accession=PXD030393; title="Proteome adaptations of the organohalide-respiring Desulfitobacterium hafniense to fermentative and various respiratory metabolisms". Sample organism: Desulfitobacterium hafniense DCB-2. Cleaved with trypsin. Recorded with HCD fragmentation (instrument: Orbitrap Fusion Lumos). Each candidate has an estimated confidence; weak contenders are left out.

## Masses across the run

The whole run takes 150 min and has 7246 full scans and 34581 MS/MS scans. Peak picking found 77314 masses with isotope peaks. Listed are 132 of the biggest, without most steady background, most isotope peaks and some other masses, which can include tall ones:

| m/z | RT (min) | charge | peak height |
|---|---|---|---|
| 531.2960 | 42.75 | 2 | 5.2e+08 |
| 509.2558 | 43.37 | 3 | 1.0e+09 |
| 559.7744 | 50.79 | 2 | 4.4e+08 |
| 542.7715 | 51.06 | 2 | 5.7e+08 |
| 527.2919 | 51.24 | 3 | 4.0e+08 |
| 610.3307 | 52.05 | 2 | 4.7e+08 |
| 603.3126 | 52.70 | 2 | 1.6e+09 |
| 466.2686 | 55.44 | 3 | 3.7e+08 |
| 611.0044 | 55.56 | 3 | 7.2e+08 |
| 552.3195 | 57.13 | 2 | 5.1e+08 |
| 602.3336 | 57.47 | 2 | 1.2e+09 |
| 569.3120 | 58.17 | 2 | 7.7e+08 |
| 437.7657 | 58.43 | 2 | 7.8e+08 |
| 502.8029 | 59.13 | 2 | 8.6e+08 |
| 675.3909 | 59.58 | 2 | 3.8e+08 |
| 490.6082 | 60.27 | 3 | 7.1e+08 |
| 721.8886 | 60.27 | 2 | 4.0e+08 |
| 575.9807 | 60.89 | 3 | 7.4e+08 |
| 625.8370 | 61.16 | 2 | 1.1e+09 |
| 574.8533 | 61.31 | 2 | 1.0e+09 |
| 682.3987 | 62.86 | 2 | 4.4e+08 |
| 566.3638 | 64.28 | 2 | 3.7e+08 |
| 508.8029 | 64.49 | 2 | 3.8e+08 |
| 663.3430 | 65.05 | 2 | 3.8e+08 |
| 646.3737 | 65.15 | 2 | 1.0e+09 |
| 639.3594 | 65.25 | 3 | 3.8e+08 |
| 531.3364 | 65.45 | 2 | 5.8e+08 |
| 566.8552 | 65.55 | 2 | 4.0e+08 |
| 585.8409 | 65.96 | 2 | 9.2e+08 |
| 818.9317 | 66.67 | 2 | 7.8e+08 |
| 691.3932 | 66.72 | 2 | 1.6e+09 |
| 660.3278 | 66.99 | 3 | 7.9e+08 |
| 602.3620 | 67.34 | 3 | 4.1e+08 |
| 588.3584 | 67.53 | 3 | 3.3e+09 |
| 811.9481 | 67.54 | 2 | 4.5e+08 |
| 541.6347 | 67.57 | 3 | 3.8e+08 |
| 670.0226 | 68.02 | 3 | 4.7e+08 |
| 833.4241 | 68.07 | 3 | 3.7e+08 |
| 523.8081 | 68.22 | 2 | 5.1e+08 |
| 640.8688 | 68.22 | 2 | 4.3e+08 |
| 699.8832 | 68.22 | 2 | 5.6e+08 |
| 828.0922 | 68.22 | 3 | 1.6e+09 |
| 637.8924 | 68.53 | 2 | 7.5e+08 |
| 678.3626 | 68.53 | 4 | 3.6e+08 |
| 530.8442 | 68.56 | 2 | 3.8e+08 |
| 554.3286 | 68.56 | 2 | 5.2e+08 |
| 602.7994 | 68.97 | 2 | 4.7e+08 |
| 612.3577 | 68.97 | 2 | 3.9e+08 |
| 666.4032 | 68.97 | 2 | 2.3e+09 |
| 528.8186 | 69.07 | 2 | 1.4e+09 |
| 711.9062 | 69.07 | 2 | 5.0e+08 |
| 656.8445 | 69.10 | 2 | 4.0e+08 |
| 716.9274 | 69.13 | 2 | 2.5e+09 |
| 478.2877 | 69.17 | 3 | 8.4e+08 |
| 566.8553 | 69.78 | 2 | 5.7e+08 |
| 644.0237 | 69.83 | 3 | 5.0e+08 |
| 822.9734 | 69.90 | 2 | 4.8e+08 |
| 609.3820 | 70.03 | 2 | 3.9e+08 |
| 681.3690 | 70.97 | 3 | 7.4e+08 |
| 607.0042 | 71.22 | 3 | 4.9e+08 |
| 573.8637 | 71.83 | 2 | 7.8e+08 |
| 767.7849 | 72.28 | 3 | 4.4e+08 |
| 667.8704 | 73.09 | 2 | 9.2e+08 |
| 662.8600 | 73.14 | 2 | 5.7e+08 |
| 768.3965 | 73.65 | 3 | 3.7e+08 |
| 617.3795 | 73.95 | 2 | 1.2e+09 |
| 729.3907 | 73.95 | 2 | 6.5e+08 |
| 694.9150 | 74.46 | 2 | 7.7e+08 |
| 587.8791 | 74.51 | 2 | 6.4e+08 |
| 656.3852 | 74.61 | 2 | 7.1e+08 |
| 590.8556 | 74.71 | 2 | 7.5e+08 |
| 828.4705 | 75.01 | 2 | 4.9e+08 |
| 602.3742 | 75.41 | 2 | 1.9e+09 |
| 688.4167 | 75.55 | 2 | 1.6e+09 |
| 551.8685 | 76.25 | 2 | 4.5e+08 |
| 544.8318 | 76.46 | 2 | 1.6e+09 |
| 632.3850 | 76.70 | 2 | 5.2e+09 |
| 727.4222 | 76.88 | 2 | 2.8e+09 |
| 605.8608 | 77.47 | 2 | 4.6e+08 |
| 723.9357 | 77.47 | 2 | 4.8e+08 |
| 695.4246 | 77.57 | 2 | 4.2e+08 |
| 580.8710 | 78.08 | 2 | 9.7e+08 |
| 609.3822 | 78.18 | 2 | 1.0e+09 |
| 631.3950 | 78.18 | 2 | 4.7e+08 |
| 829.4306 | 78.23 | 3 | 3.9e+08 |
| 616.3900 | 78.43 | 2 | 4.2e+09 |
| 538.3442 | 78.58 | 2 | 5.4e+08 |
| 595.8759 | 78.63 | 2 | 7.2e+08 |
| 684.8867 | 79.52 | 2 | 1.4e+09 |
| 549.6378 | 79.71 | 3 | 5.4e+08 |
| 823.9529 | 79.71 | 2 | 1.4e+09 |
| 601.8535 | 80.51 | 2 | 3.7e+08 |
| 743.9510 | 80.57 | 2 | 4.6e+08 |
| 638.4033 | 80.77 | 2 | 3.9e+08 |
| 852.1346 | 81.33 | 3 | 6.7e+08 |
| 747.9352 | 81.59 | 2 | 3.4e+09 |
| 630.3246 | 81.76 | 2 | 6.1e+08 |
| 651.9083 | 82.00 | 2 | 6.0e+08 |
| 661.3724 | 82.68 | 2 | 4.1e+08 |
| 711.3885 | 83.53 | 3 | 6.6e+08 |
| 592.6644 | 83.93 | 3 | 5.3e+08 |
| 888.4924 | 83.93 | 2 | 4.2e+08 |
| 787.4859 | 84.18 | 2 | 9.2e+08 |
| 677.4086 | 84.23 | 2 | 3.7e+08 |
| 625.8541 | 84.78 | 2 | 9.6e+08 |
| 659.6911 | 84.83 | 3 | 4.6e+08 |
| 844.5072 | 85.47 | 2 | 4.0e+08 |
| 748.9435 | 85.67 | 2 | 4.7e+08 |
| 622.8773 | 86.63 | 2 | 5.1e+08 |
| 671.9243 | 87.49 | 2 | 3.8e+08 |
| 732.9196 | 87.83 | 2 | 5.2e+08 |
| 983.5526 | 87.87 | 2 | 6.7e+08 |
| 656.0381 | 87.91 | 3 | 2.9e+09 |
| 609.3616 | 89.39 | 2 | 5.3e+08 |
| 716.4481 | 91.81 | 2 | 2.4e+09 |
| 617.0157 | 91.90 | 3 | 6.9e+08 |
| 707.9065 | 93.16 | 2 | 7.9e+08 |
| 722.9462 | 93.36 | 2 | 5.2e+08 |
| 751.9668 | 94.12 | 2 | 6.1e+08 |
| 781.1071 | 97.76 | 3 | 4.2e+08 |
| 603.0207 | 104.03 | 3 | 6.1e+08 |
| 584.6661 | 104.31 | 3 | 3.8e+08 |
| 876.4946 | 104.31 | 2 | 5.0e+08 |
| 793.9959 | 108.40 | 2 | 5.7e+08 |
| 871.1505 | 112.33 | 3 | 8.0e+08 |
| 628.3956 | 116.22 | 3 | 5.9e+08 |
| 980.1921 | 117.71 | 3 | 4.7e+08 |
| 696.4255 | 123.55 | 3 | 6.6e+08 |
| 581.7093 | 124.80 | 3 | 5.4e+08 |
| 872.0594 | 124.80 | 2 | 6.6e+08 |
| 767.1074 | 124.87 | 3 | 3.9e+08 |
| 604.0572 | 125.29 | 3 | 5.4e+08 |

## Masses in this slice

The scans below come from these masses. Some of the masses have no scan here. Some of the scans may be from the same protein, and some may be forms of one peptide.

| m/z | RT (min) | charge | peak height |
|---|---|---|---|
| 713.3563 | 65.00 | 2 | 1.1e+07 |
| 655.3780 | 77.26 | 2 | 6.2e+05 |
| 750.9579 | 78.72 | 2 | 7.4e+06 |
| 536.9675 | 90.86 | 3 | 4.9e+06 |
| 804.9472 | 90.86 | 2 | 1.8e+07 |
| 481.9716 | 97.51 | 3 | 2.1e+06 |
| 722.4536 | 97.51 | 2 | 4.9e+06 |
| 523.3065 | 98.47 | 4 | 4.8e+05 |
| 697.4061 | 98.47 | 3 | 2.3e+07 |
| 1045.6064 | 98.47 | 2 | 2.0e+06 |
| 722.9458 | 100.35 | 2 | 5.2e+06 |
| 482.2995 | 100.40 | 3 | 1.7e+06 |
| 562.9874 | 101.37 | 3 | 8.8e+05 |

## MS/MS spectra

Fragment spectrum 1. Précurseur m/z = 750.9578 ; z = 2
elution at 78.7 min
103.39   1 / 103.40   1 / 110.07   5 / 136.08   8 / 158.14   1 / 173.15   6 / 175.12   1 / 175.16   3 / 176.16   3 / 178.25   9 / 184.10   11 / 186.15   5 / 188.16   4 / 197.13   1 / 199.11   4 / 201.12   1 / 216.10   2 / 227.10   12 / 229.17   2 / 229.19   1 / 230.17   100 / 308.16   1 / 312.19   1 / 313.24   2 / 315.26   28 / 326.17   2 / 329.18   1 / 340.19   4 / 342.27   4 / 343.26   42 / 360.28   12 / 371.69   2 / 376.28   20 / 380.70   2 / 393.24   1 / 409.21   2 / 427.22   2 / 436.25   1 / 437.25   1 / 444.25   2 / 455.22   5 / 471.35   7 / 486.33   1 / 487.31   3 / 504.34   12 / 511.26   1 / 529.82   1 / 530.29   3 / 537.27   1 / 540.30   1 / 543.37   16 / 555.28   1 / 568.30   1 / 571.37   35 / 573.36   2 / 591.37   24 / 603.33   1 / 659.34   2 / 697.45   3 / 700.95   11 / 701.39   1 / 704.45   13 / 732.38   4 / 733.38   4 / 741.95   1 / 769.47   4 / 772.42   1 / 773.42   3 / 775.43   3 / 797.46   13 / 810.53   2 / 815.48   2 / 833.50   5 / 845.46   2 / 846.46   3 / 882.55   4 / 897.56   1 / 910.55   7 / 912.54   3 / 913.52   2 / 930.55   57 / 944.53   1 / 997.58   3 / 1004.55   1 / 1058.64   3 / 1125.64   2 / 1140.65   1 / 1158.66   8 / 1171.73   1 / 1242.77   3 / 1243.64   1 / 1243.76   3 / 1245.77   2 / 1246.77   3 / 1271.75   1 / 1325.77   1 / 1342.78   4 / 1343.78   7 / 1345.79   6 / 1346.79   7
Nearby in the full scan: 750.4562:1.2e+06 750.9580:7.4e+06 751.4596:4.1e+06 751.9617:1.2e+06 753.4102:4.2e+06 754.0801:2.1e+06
Peptide matches:
1. (tmt)-LK(succ)PEISQK(tmt) | 90%
From: Transcriptional regulator, MarR family (Dhaf_0324, B8G0X2)
Fragment annotation:
- 230.17: tag ion
- 930.55: y6
- 343.26: b1
- 571.37: b2
- 315.26: a1
- 591.37: y3
- 376.28: y1
- 543.37: a2
- 797.46: b4
- 704.45: y4
- 227.10: internal PE
- 504.34: y2
- 1158.66: y7
- 910.55: b5
- 455.22: internal K(succ)PE
- 833.50: y5
- 340.19: internal PEI
- 769.47: a4
- 199.11: internal PE-CO
- 882.55: a5
- 487.31: y2-NH3
- 997.58: b6
- 912.54: y6-H2O
- 427.22: internal PEIS
- 326.17: internal K(succ)P
- 815.48: y5-H2O
- 573.36: y3-H2O
- 1125.64: b7
- 913.52: y6-NH3
- 216.10: internal SQ
- 329.18: internal ISQ
- 568.30: internal K(succ)PEI
- 555.28: internal PEISQ
- 201.12: internal IS
- 741.95: parent-H2O++
- 486.33: y2-H2O
- 1140.65: y7-H2O

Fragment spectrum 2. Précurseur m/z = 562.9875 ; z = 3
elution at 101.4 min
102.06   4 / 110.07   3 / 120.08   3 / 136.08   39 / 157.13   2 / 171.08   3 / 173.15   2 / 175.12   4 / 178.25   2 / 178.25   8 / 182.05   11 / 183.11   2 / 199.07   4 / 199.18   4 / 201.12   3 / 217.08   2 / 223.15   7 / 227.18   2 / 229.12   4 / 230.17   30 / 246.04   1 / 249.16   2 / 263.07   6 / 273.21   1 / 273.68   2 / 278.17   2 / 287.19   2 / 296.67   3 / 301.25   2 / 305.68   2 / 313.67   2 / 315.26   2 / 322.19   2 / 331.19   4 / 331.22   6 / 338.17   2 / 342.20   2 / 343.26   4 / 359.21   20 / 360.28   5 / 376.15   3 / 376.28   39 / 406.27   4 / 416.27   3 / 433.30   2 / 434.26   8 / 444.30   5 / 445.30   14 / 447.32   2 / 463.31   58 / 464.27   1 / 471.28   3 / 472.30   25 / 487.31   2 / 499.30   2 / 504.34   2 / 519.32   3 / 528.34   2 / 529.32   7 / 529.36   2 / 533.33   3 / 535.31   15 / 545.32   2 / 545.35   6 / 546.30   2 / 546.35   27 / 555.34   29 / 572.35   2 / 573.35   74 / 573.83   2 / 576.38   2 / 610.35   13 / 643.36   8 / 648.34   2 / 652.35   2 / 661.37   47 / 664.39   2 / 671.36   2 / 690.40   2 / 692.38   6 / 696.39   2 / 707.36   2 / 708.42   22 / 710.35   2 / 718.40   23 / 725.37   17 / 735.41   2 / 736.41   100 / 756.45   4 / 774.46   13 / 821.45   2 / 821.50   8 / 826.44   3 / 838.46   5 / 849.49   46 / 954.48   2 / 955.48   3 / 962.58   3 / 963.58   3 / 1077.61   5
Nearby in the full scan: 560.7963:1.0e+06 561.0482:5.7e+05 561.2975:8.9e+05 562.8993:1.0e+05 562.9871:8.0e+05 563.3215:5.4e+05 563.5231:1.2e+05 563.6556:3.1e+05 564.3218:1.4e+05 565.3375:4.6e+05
Peptide matches:
1. (tmt)-ELTYLLDM(ox)SK(tmt) | 99%
From: Transcriptional regulator, MarR family (Dhaf_0324, B8G0X2)
Fragment annotation:
- 736.41: b4
- 573.35: b3
- 463.31: y2
- 661.37: y4-CH4SO
- 849.49: b5
- 376.28: y1
- 136.08: immonium Y
- 230.17: tag ion
- 555.34: b3-H2O
- 546.35: y3-CH4SO
- 472.30: b2
- 718.40: b4-H2O
- 708.42: a4
- 359.21: b1
- 725.37: y4
- 445.30: y2-H2O
- 774.46: y5-CH4SO
- 610.35: y3
- 821.50: a5
- 223.15: y2-H2O++
- 331.22: a1
- 545.35: a3
- 263.07: internal DM(ox)
- 1077.61: b7
- 838.46: y5
- 444.30: a2
- 102.06: immonium E
- 199.18: internal LL-CO
- 229.12: internal LD
- 296.67: y3-H2O++
- 376.15: internal LDM(ox)
- 201.12: internal LD-CO
- 962.58: b6
- 342.20: internal LLD
- 273.68: y3-CH4SO++
- 227.18: internal LL
- 707.36: y4-H2O
- 305.68: y3++

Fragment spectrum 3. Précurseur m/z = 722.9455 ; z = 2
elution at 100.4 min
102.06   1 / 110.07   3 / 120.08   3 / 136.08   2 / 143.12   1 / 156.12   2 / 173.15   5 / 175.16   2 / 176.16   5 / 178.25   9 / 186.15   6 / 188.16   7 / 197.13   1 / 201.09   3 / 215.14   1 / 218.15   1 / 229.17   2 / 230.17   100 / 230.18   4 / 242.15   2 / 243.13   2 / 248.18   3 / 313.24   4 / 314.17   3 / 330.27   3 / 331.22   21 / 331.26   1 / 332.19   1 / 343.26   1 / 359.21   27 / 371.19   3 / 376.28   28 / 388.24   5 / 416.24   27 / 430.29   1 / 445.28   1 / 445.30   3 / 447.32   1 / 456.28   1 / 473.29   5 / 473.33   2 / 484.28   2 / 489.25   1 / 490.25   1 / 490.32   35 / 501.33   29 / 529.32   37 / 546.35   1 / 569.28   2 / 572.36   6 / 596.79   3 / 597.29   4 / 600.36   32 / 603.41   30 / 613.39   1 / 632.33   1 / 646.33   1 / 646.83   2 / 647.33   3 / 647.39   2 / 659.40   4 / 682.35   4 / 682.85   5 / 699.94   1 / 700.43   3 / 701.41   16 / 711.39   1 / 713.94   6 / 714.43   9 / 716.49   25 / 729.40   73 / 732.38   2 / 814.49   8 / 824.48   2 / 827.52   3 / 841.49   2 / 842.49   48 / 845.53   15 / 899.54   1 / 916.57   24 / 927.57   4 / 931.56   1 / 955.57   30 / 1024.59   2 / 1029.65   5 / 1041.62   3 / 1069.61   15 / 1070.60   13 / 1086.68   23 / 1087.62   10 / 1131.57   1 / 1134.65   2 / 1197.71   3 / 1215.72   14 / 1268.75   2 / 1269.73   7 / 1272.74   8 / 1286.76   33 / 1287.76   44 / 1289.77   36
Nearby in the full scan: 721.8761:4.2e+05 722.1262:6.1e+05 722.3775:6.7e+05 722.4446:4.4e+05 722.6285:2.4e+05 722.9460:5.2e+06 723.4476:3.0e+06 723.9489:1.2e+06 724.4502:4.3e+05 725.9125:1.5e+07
Peptide matches:
1. (tmt)-Q(deam)GLAELLNK(tmt) | 99%
From: Transcriptional regulator, MarR family (Dhaf_0324, B8G0X2)
Fragment annotation:
- 230.17: tag ion
- 729.40: b5
- 842.49: b6
- 529.32: b3
- 490.32: y2
- 600.36: b4
- 603.41: y3
- 955.57: b7
- 501.33: a3
- 376.28: y1
- 416.24: b2
- 359.21: b1
- 716.49: y4
- 916.57: y6
- 1086.68: y8
- 331.22: a1
- 701.41: a5
- 1069.61: b8
- 845.53: y5
- 714.43: parent-NH3++
- 814.49: a6
- 713.94: parent-H2O++
- 572.36: a4
- 388.24: a2
- 1029.65: y7
- 473.29: y2-NH3
- 927.57: a7
- 201.09: internal AE
- 371.19: internal GLAE
- 314.17: internal LAE
- 827.52: y5-H2O
- 1041.62: a8
- 243.13: internal EL
- 242.15: internal GLA
- 824.48: b6-H2O
- 102.06: immonium E
- 899.54: y6-NH3
- 215.14: internal EL-CO
- 711.39: b5-H2O

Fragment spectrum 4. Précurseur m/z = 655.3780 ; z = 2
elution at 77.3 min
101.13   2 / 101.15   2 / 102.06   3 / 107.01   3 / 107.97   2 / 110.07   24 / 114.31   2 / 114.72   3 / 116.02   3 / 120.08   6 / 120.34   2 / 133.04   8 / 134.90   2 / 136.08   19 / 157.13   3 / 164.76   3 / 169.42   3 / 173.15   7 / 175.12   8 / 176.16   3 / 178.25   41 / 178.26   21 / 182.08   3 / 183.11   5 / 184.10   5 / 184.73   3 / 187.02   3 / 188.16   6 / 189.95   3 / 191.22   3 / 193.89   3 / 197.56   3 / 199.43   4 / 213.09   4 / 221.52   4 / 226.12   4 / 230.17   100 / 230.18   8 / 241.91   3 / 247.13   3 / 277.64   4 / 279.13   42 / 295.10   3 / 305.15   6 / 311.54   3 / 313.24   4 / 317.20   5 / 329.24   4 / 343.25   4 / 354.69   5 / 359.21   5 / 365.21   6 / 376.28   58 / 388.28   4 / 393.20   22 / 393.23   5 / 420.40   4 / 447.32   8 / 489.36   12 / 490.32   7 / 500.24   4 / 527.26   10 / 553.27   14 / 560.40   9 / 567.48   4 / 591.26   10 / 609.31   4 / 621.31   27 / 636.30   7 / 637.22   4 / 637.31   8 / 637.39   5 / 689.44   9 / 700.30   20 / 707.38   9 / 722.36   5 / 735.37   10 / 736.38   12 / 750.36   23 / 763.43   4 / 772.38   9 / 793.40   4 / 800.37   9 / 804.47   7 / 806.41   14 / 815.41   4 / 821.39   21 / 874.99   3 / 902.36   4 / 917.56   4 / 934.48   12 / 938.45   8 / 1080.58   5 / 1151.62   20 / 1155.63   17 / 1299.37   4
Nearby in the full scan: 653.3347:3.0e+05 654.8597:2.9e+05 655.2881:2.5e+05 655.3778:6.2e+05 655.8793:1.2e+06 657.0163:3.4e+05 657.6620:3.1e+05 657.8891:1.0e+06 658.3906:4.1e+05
Peptide matches:
1. (tmt)-M(diox)LDEALK(tmt) | 90%
From: Ribosomal protein L7AE family protein (Dhaf_0416, B8G1W0)
Fragment annotation:
- 230.17: tag ion
- 376.28: y1
- 621.31: b3
- 750.36: b4
- 393.20: b1
- 821.39: b5
- 934.48: b6
- 489.36: y2
- 689.44: y4
- 560.40: y3
- 804.47: y5
- 365.21: a1
- 722.36: a4
- 793.40: a5
- 917.56: y6
- 102.06: immonium E

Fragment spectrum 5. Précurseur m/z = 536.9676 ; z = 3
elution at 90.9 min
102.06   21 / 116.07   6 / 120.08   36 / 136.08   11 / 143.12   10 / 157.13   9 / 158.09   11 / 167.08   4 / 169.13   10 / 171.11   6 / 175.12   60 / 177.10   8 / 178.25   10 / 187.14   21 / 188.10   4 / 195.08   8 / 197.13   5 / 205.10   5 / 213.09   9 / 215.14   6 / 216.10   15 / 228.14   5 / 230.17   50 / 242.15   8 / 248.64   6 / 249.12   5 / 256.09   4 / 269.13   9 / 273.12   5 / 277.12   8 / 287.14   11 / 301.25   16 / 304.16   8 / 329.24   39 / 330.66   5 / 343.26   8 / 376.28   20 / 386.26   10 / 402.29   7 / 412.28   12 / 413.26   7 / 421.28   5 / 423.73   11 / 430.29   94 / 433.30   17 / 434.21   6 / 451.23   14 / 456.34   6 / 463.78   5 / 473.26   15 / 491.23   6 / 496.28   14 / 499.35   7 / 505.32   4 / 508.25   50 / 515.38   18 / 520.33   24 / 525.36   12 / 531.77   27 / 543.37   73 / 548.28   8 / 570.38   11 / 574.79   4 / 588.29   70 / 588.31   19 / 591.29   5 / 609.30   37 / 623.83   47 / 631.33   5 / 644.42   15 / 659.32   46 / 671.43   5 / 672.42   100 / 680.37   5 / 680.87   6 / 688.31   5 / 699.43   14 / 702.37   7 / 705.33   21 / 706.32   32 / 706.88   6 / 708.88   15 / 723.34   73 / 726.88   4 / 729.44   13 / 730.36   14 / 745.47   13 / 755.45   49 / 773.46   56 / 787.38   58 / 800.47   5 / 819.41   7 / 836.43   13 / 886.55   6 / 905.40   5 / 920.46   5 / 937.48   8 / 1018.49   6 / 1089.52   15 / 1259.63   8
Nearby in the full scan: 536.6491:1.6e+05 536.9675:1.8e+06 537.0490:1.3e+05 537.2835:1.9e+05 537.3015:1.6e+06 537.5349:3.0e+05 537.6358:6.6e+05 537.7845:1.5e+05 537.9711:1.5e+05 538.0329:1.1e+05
Peptide matches:
1. (tmt)-VTIETLNTGFER | 99%
From: Acyl-ACP thioesterase (Dhaf_3168, B8G1D8)
Fragment annotation:
- 672.42: b4
- 430.29: b2
- 543.37: b3
- 723.34: y6
- 175.12: y1
- 773.46: b5
- 508.25: y4
- 230.17: tag ion
- 755.45: b5-H2O
- 329.24: b1
- 609.30: y5
- 120.08: immonium F
- 706.32: y6-NH3
- 705.33: y6-H2O
- 102.06: immonium E
- 187.14: internal TI-CO
- 515.38: a3
- 301.25: a1
- 644.42: a4
- 216.10: internal NT
- 451.23: y3
- 745.47: a5
- 836.43: y7
- 525.36: b3-H2O
- 412.28: b2-H2O
- 158.09: y1-NH3
- 287.14: y2-NH3
- 304.16: y2
- 937.48: y8
- 277.12: internal FE
- 177.10: internal GF-CO
- 819.41: y7-NH3
- 402.29: a2
- 434.21: y3-NH3
- 886.55: b6
- 215.14: internal TI
- 491.23: y4-NH3
- 228.14: internal LN
- 205.10: internal GF
- 920.46: y8-NH3
- 249.12: internal FE-CO
- 197.13: internal TI-H2O
- 273.12: internal NTG
- 591.29: y5-H2O
- 188.10: internal NT-CO

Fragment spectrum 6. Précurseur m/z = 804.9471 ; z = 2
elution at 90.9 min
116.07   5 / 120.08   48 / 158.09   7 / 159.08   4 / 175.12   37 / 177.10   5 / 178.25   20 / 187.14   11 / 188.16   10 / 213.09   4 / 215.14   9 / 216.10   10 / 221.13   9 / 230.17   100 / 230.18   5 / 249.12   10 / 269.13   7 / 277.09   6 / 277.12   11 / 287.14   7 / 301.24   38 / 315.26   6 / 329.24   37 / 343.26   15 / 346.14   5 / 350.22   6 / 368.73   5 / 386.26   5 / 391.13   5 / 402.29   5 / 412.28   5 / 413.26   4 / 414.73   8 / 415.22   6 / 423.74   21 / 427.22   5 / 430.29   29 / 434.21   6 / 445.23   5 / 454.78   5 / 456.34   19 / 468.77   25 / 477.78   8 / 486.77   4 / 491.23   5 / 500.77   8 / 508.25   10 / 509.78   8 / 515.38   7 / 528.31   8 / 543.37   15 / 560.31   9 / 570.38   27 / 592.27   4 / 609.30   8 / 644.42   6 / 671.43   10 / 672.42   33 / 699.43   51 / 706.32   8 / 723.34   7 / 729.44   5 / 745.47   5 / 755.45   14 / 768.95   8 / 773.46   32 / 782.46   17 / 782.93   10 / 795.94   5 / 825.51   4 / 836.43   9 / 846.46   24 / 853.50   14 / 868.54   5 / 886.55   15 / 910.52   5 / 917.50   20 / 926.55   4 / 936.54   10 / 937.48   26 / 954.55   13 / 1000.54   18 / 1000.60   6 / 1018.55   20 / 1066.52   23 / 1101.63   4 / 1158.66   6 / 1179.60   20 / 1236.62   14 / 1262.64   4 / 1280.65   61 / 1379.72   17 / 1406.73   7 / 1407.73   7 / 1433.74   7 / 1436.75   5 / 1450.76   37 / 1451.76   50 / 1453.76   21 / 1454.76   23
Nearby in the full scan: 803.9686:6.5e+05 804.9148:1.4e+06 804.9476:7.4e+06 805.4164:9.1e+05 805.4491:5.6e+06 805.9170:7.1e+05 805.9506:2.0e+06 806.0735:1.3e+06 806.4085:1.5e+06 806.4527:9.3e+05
Same neutral mass as scan 5, at another charge and at about the same time. Shared peaks include scan 5's b5, b6, y1, y4, y5, y6, y7 and y8.
Peptide matches:
1. (tmt)-VTIETLNTGFER | 99%
From: Acyl-ACP thioesterase (Dhaf_3168, B8G1D8)
Fragment annotation:
- 230.17: tag ion
- 1280.65: y11
- 120.08: immonium F
- 301.24: a1
- 175.12: y1
- 329.24: b1
- 672.42: b4
- 773.46: b5
- 430.29: b2
- 937.48: y8
- 1066.52: y9
- 1179.60: y10
- 886.55: b6
- 543.37: b3
- 755.45: b5-H2O
- 508.25: y4
- 836.43: y7
- 706.32: y6-NH3
- 609.30: y5
- 723.34: y6
- 515.38: a3
- 287.14: y2-NH3
- 158.09: y1-NH3
- 1158.66: b9
- 1000.60: b7
- 434.21: y3-NH3
- 644.42: a4
- 868.54: b6-H2O
- 491.23: y4-NH3
- 795.94: parent-H2O++
- 745.47: a5
- 402.29: a2
- 412.28: b2-H2O
- 445.23: internal TIET
- 1262.64: y11-H2O
- 592.27: y5-NH3
- 1101.63: b8

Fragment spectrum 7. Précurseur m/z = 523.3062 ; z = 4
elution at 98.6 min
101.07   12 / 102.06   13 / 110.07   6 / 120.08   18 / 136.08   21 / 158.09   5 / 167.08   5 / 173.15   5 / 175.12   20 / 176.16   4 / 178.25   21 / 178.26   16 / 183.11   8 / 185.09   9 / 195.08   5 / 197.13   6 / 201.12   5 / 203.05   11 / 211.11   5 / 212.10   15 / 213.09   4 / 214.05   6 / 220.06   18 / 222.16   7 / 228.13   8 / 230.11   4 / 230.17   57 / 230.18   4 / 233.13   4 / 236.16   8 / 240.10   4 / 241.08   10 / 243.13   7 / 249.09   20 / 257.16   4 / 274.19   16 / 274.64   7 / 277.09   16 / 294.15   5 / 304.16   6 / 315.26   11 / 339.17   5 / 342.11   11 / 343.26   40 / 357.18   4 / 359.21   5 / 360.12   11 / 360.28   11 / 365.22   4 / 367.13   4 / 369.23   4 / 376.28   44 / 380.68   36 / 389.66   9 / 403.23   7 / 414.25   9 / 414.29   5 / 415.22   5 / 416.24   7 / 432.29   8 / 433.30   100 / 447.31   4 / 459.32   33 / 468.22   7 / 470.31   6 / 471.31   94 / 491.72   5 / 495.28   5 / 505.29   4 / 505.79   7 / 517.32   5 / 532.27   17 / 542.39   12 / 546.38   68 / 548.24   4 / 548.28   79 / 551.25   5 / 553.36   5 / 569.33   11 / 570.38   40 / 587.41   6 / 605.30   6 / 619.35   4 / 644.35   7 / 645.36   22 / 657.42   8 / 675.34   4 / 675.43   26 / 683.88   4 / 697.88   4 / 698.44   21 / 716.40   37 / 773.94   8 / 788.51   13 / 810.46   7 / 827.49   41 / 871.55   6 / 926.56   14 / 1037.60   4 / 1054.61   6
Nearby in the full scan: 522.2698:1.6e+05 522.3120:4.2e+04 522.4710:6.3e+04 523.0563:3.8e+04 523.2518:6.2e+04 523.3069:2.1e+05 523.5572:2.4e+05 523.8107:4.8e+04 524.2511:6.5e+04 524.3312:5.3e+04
Peptide matches:
1. (tmt)-IQVQEVQTM(ox)LELGK(tmt) | 99%
From: Ribosomal protein L7AE family protein (Dhaf_0416, B8G1W0)
Fragment annotation:
- 433.30: y2
- 471.31: b2
- 546.38: y3
- 230.17: tag ion
- 376.28: y1
- 827.49: b5
- 343.26: b1
- 570.38: b3
- 675.43: y4
- 698.44: b4
- 926.56: b6
- 788.51: y5
- 102.06: immonium E
- 542.39: a3
- 101.07: immonium Q
- 315.26: a1
- 657.42: y4-H2O
- 871.55: y6-CH4SO
- 1054.61: b7
- 339.17: internal VQE-H2O
- 553.36: b3-NH3
- 357.18: internal VQE

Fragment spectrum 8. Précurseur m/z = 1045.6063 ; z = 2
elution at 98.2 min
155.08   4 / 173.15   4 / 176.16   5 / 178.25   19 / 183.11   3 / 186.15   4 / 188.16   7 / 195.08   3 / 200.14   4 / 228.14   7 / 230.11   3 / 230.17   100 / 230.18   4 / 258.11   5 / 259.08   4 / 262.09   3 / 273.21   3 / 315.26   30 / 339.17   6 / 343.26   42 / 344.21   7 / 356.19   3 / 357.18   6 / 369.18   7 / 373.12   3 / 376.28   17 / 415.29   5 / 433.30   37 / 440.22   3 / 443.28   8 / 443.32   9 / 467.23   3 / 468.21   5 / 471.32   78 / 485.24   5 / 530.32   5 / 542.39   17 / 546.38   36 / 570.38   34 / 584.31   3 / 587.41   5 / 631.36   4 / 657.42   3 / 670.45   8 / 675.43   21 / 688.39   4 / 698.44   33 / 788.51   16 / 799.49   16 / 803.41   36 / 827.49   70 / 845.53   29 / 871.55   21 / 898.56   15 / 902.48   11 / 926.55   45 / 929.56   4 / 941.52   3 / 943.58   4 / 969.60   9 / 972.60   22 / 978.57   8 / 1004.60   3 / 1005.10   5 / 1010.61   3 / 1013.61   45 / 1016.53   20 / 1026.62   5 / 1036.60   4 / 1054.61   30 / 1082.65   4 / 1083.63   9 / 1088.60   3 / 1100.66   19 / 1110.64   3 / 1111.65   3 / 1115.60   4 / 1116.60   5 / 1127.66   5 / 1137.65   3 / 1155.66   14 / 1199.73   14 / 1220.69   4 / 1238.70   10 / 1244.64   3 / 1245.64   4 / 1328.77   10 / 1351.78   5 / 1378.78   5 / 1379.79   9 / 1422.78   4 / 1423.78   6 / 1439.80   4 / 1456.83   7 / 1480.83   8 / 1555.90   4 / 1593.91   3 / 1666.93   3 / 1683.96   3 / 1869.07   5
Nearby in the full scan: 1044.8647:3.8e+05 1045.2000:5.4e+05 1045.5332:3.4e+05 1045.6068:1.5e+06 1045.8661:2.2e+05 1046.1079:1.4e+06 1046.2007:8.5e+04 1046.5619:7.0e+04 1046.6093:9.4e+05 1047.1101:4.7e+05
The same neutral mass as scan 7, in a different charge state and at about the same time. The peaks in common include scan 7's b5, b6, b7, y1, y2, y3, y4 and y5.
Peptide matches:
1. (tmt)-IQVQEVQTM(ox)LELGK(tmt) | 99%
From: Ribosomal protein L7AE family protein (Dhaf_0416, B8G1W0)
Fragment annotation:
- 230.17: tag ion
- 471.32: b2
- 827.49: b5
- 1013.61: parent-CH4SO++
- 926.55: b6
- 343.26: b1
- 433.30: y2
- 546.38: y3
- 570.38: b3
- 698.44: b4
- 315.26: a1
- 1054.61: b7
- 972.60: y7-CH4SO
- 675.43: y4
- 871.55: y6-CH4SO
- 1100.66: y8-CH4SO
- 376.28: y1
- 542.39: a3
- 788.51: y5
- 799.49: a5
- 898.56: a6
- 1155.66: b8
- 1199.73: y9-CH4SO
- 1238.70: b9-CH4SO
- 1328.77: y10-CH4SO
- 443.32: a2
- 1480.83: b11-CH4SO
- 670.45: a4
- 228.14: internal QV
- 1456.83: y11-CH4SO
- 339.17: internal VQE-H2O
- 357.18: internal VQE
- 1026.62: a7
- 1351.78: b10-CH4SO
- 1127.66: a8
- 415.29: y2-H2O
- 258.11: internal QE
- 485.24: internal QVQE
- 1555.90: y12-CH4SO
- 1036.60: y7
- 200.14: internal QV-CO
- 230.11: internal QT
- 1137.65: b8-H2O
- 1593.91: b12-CH4SO
- 657.42: y4-H2O
- 1683.96: y13-CH4SO
- 356.19: internal QVQ

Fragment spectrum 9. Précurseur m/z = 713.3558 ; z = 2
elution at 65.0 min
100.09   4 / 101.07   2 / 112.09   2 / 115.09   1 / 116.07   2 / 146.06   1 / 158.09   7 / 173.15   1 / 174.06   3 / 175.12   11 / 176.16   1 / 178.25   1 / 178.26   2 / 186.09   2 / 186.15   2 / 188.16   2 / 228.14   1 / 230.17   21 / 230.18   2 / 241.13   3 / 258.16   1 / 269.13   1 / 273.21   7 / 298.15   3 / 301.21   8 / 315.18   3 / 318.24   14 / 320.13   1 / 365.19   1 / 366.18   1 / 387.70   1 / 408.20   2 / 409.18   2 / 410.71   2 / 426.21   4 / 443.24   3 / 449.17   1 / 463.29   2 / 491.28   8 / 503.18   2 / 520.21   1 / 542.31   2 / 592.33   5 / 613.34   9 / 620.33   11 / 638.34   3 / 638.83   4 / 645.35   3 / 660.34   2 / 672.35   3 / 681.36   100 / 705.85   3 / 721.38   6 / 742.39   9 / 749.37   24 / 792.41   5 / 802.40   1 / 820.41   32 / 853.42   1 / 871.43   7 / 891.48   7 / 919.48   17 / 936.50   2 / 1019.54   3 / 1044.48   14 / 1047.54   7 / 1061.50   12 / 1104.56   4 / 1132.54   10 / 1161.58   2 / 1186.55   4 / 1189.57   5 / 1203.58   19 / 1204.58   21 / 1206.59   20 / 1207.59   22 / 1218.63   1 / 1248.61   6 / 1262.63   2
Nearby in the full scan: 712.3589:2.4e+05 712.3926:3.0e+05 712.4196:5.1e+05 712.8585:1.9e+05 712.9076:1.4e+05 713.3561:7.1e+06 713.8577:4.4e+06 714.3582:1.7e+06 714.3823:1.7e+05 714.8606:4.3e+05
Peptide matches: unknown

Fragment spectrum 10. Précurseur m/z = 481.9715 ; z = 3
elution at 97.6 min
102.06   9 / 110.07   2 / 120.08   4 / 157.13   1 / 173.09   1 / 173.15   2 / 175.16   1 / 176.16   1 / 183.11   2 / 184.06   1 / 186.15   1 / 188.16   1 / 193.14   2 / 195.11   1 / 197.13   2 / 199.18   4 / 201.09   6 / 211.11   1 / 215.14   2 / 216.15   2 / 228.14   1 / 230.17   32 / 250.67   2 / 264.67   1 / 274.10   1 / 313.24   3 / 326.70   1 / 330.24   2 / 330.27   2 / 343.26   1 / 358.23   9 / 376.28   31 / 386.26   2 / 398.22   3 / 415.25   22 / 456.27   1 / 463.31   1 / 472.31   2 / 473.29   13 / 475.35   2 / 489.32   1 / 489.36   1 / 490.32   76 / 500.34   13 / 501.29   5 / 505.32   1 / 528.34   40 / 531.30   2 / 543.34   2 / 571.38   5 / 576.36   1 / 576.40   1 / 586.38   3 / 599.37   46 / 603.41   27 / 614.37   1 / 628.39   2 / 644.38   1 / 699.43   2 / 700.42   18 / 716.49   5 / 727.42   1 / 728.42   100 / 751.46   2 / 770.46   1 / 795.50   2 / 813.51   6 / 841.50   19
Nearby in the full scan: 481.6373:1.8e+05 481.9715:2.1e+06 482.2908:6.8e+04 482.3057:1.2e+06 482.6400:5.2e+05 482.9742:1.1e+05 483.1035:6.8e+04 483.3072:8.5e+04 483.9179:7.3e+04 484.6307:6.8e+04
Relative to scan 3, this peptide measures about 0.98 Da lighter. Recurring here: that scan's y1, y2, y3 and y4. Moved by the same mass: scan 3's b1 to 358.23, b2 to 415.25, b3 to 528.34, b4 to 599.37, b5 to 728.42.
Peptide matches:
1. (tmt)-QGLAELLNK(tmt) | 99%
From: Transcriptional regulator, MarR family (Dhaf_0324, B8G0X2)
Fragment annotation:
- 728.42: b5
- 490.32: y2
- 599.37: b4
- 528.34: b3
- 230.17: tag ion
- 376.28: y1
- 603.41: y3
- 415.25: b2
- 841.50: b6
- 700.42: a5
- 500.34: a3
- 473.29: y2-NH3
- 358.23: b1
- 102.06: immonium E
- 813.51: a6
- 201.09: internal AE
- 571.38: a4
- 716.49: y4
- 586.38: y3-NH3
- 330.24: a1
- 472.31: y2-H2O
- 228.14: internal LN
- 173.09: internal AE-CO

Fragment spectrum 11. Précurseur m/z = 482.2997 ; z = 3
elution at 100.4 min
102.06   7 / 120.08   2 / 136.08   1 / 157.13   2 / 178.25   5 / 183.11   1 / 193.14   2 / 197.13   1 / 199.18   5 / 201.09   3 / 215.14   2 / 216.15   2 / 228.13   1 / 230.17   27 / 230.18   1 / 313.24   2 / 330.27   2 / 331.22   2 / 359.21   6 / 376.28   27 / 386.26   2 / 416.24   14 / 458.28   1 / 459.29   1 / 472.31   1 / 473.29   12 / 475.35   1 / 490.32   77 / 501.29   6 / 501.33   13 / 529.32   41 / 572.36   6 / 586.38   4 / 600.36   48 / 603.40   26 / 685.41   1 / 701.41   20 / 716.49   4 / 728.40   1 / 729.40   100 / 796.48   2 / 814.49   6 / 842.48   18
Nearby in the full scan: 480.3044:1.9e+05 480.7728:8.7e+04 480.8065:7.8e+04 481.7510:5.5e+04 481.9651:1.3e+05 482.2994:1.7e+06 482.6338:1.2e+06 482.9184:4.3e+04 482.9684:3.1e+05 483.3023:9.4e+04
Same neutral mass as scan 3, in a different charge state and at about the same time. Recurring here: scan 3's b3, b4, b5, b6, y1, y2, y3 and y4.
Peptide matches:
1. (tmt)-Q(deam)GLAELLNK(tmt) | 99%
From: Transcriptional regulator, MarR family (Dhaf_0324, B8G0X2)
Fragment annotation:
- 729.40: b5
- 490.32: y2
- 600.36: b4
- 529.32: b3
- 376.28: y1
- 230.17: tag ion
- 603.40: y3
- 701.41: a5
- 842.48: b6
- 416.24: b2
- 501.33: a3
- 473.29: y2-NH3
- 102.06: immonium E
- 572.36: a4
- 359.21: b1
- 814.49: a6
- 586.38: y3-NH3
- 716.49: y4
- 201.09: internal AE
- 331.22: a1
- 472.31: y2-H2O
- 228.13: internal LN

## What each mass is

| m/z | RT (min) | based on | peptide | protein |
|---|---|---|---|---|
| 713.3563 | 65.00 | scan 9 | unlabelled | - |
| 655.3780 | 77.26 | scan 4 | (tmt)-M(diox)LDEALK(tmt) | Ribosomal protein L7AE family protein (B8G1W0) |
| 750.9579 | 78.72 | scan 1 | (tmt)-LK(succ)PEISQK(tmt) | Transcriptional regulator, MarR family (B8G0X2) |
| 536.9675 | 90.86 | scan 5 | (tmt)-VTIETLNTGFER | Acyl-ACP thioesterase (B8G1D8) |
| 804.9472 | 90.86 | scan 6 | (tmt)-VTIETLNTGFER | Acyl-ACP thioesterase (B8G1D8) |
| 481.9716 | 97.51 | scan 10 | (tmt)-QGLAELLNK(tmt) | Transcriptional regulator, MarR family (B8G0X2) |
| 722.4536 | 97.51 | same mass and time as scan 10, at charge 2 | (tmt)-QGLAELLNK(tmt) | Transcriptional regulator, MarR family (B8G0X2) |
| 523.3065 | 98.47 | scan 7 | (tmt)-IQVQEVQTM(ox)LELGK(tmt) | Ribosomal protein L7AE family protein (B8G1W0) |
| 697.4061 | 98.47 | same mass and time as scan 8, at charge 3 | (tmt)-IQVQEVQTM(ox)LELGK(tmt) | Ribosomal protein L7AE family protein (B8G1W0) |
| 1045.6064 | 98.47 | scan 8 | (tmt)-IQVQEVQTM(ox)LELGK(tmt) | Ribosomal protein L7AE family protein (B8G1W0) |
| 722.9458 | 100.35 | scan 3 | (tmt)-Q(deam)GLAELLNK(tmt) | Transcriptional regulator, MarR family (B8G0X2) |
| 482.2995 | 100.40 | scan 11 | (tmt)-Q(deam)GLAELLNK(tmt) | Transcriptional regulator, MarR family (B8G0X2) |
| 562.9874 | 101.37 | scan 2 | (tmt)-ELTYLLDM(ox)SK(tmt) | Transcriptional regulator, MarR family (B8G0X2) |

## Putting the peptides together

- Scans 1, 2, 3, 10 and 11: 3 peptides of Transcriptional regulator, MarR family (Dhaf_0324, B8G0X2). These scans cover residues 49-75 of its 203 residues.
- Scans 4, 7 and 8: 2 peptides of Ribosomal protein L7AE family protein (Dhaf_0416, B8G1W0). These scans cover residues 1-7 and 54-67 of its 83 residues.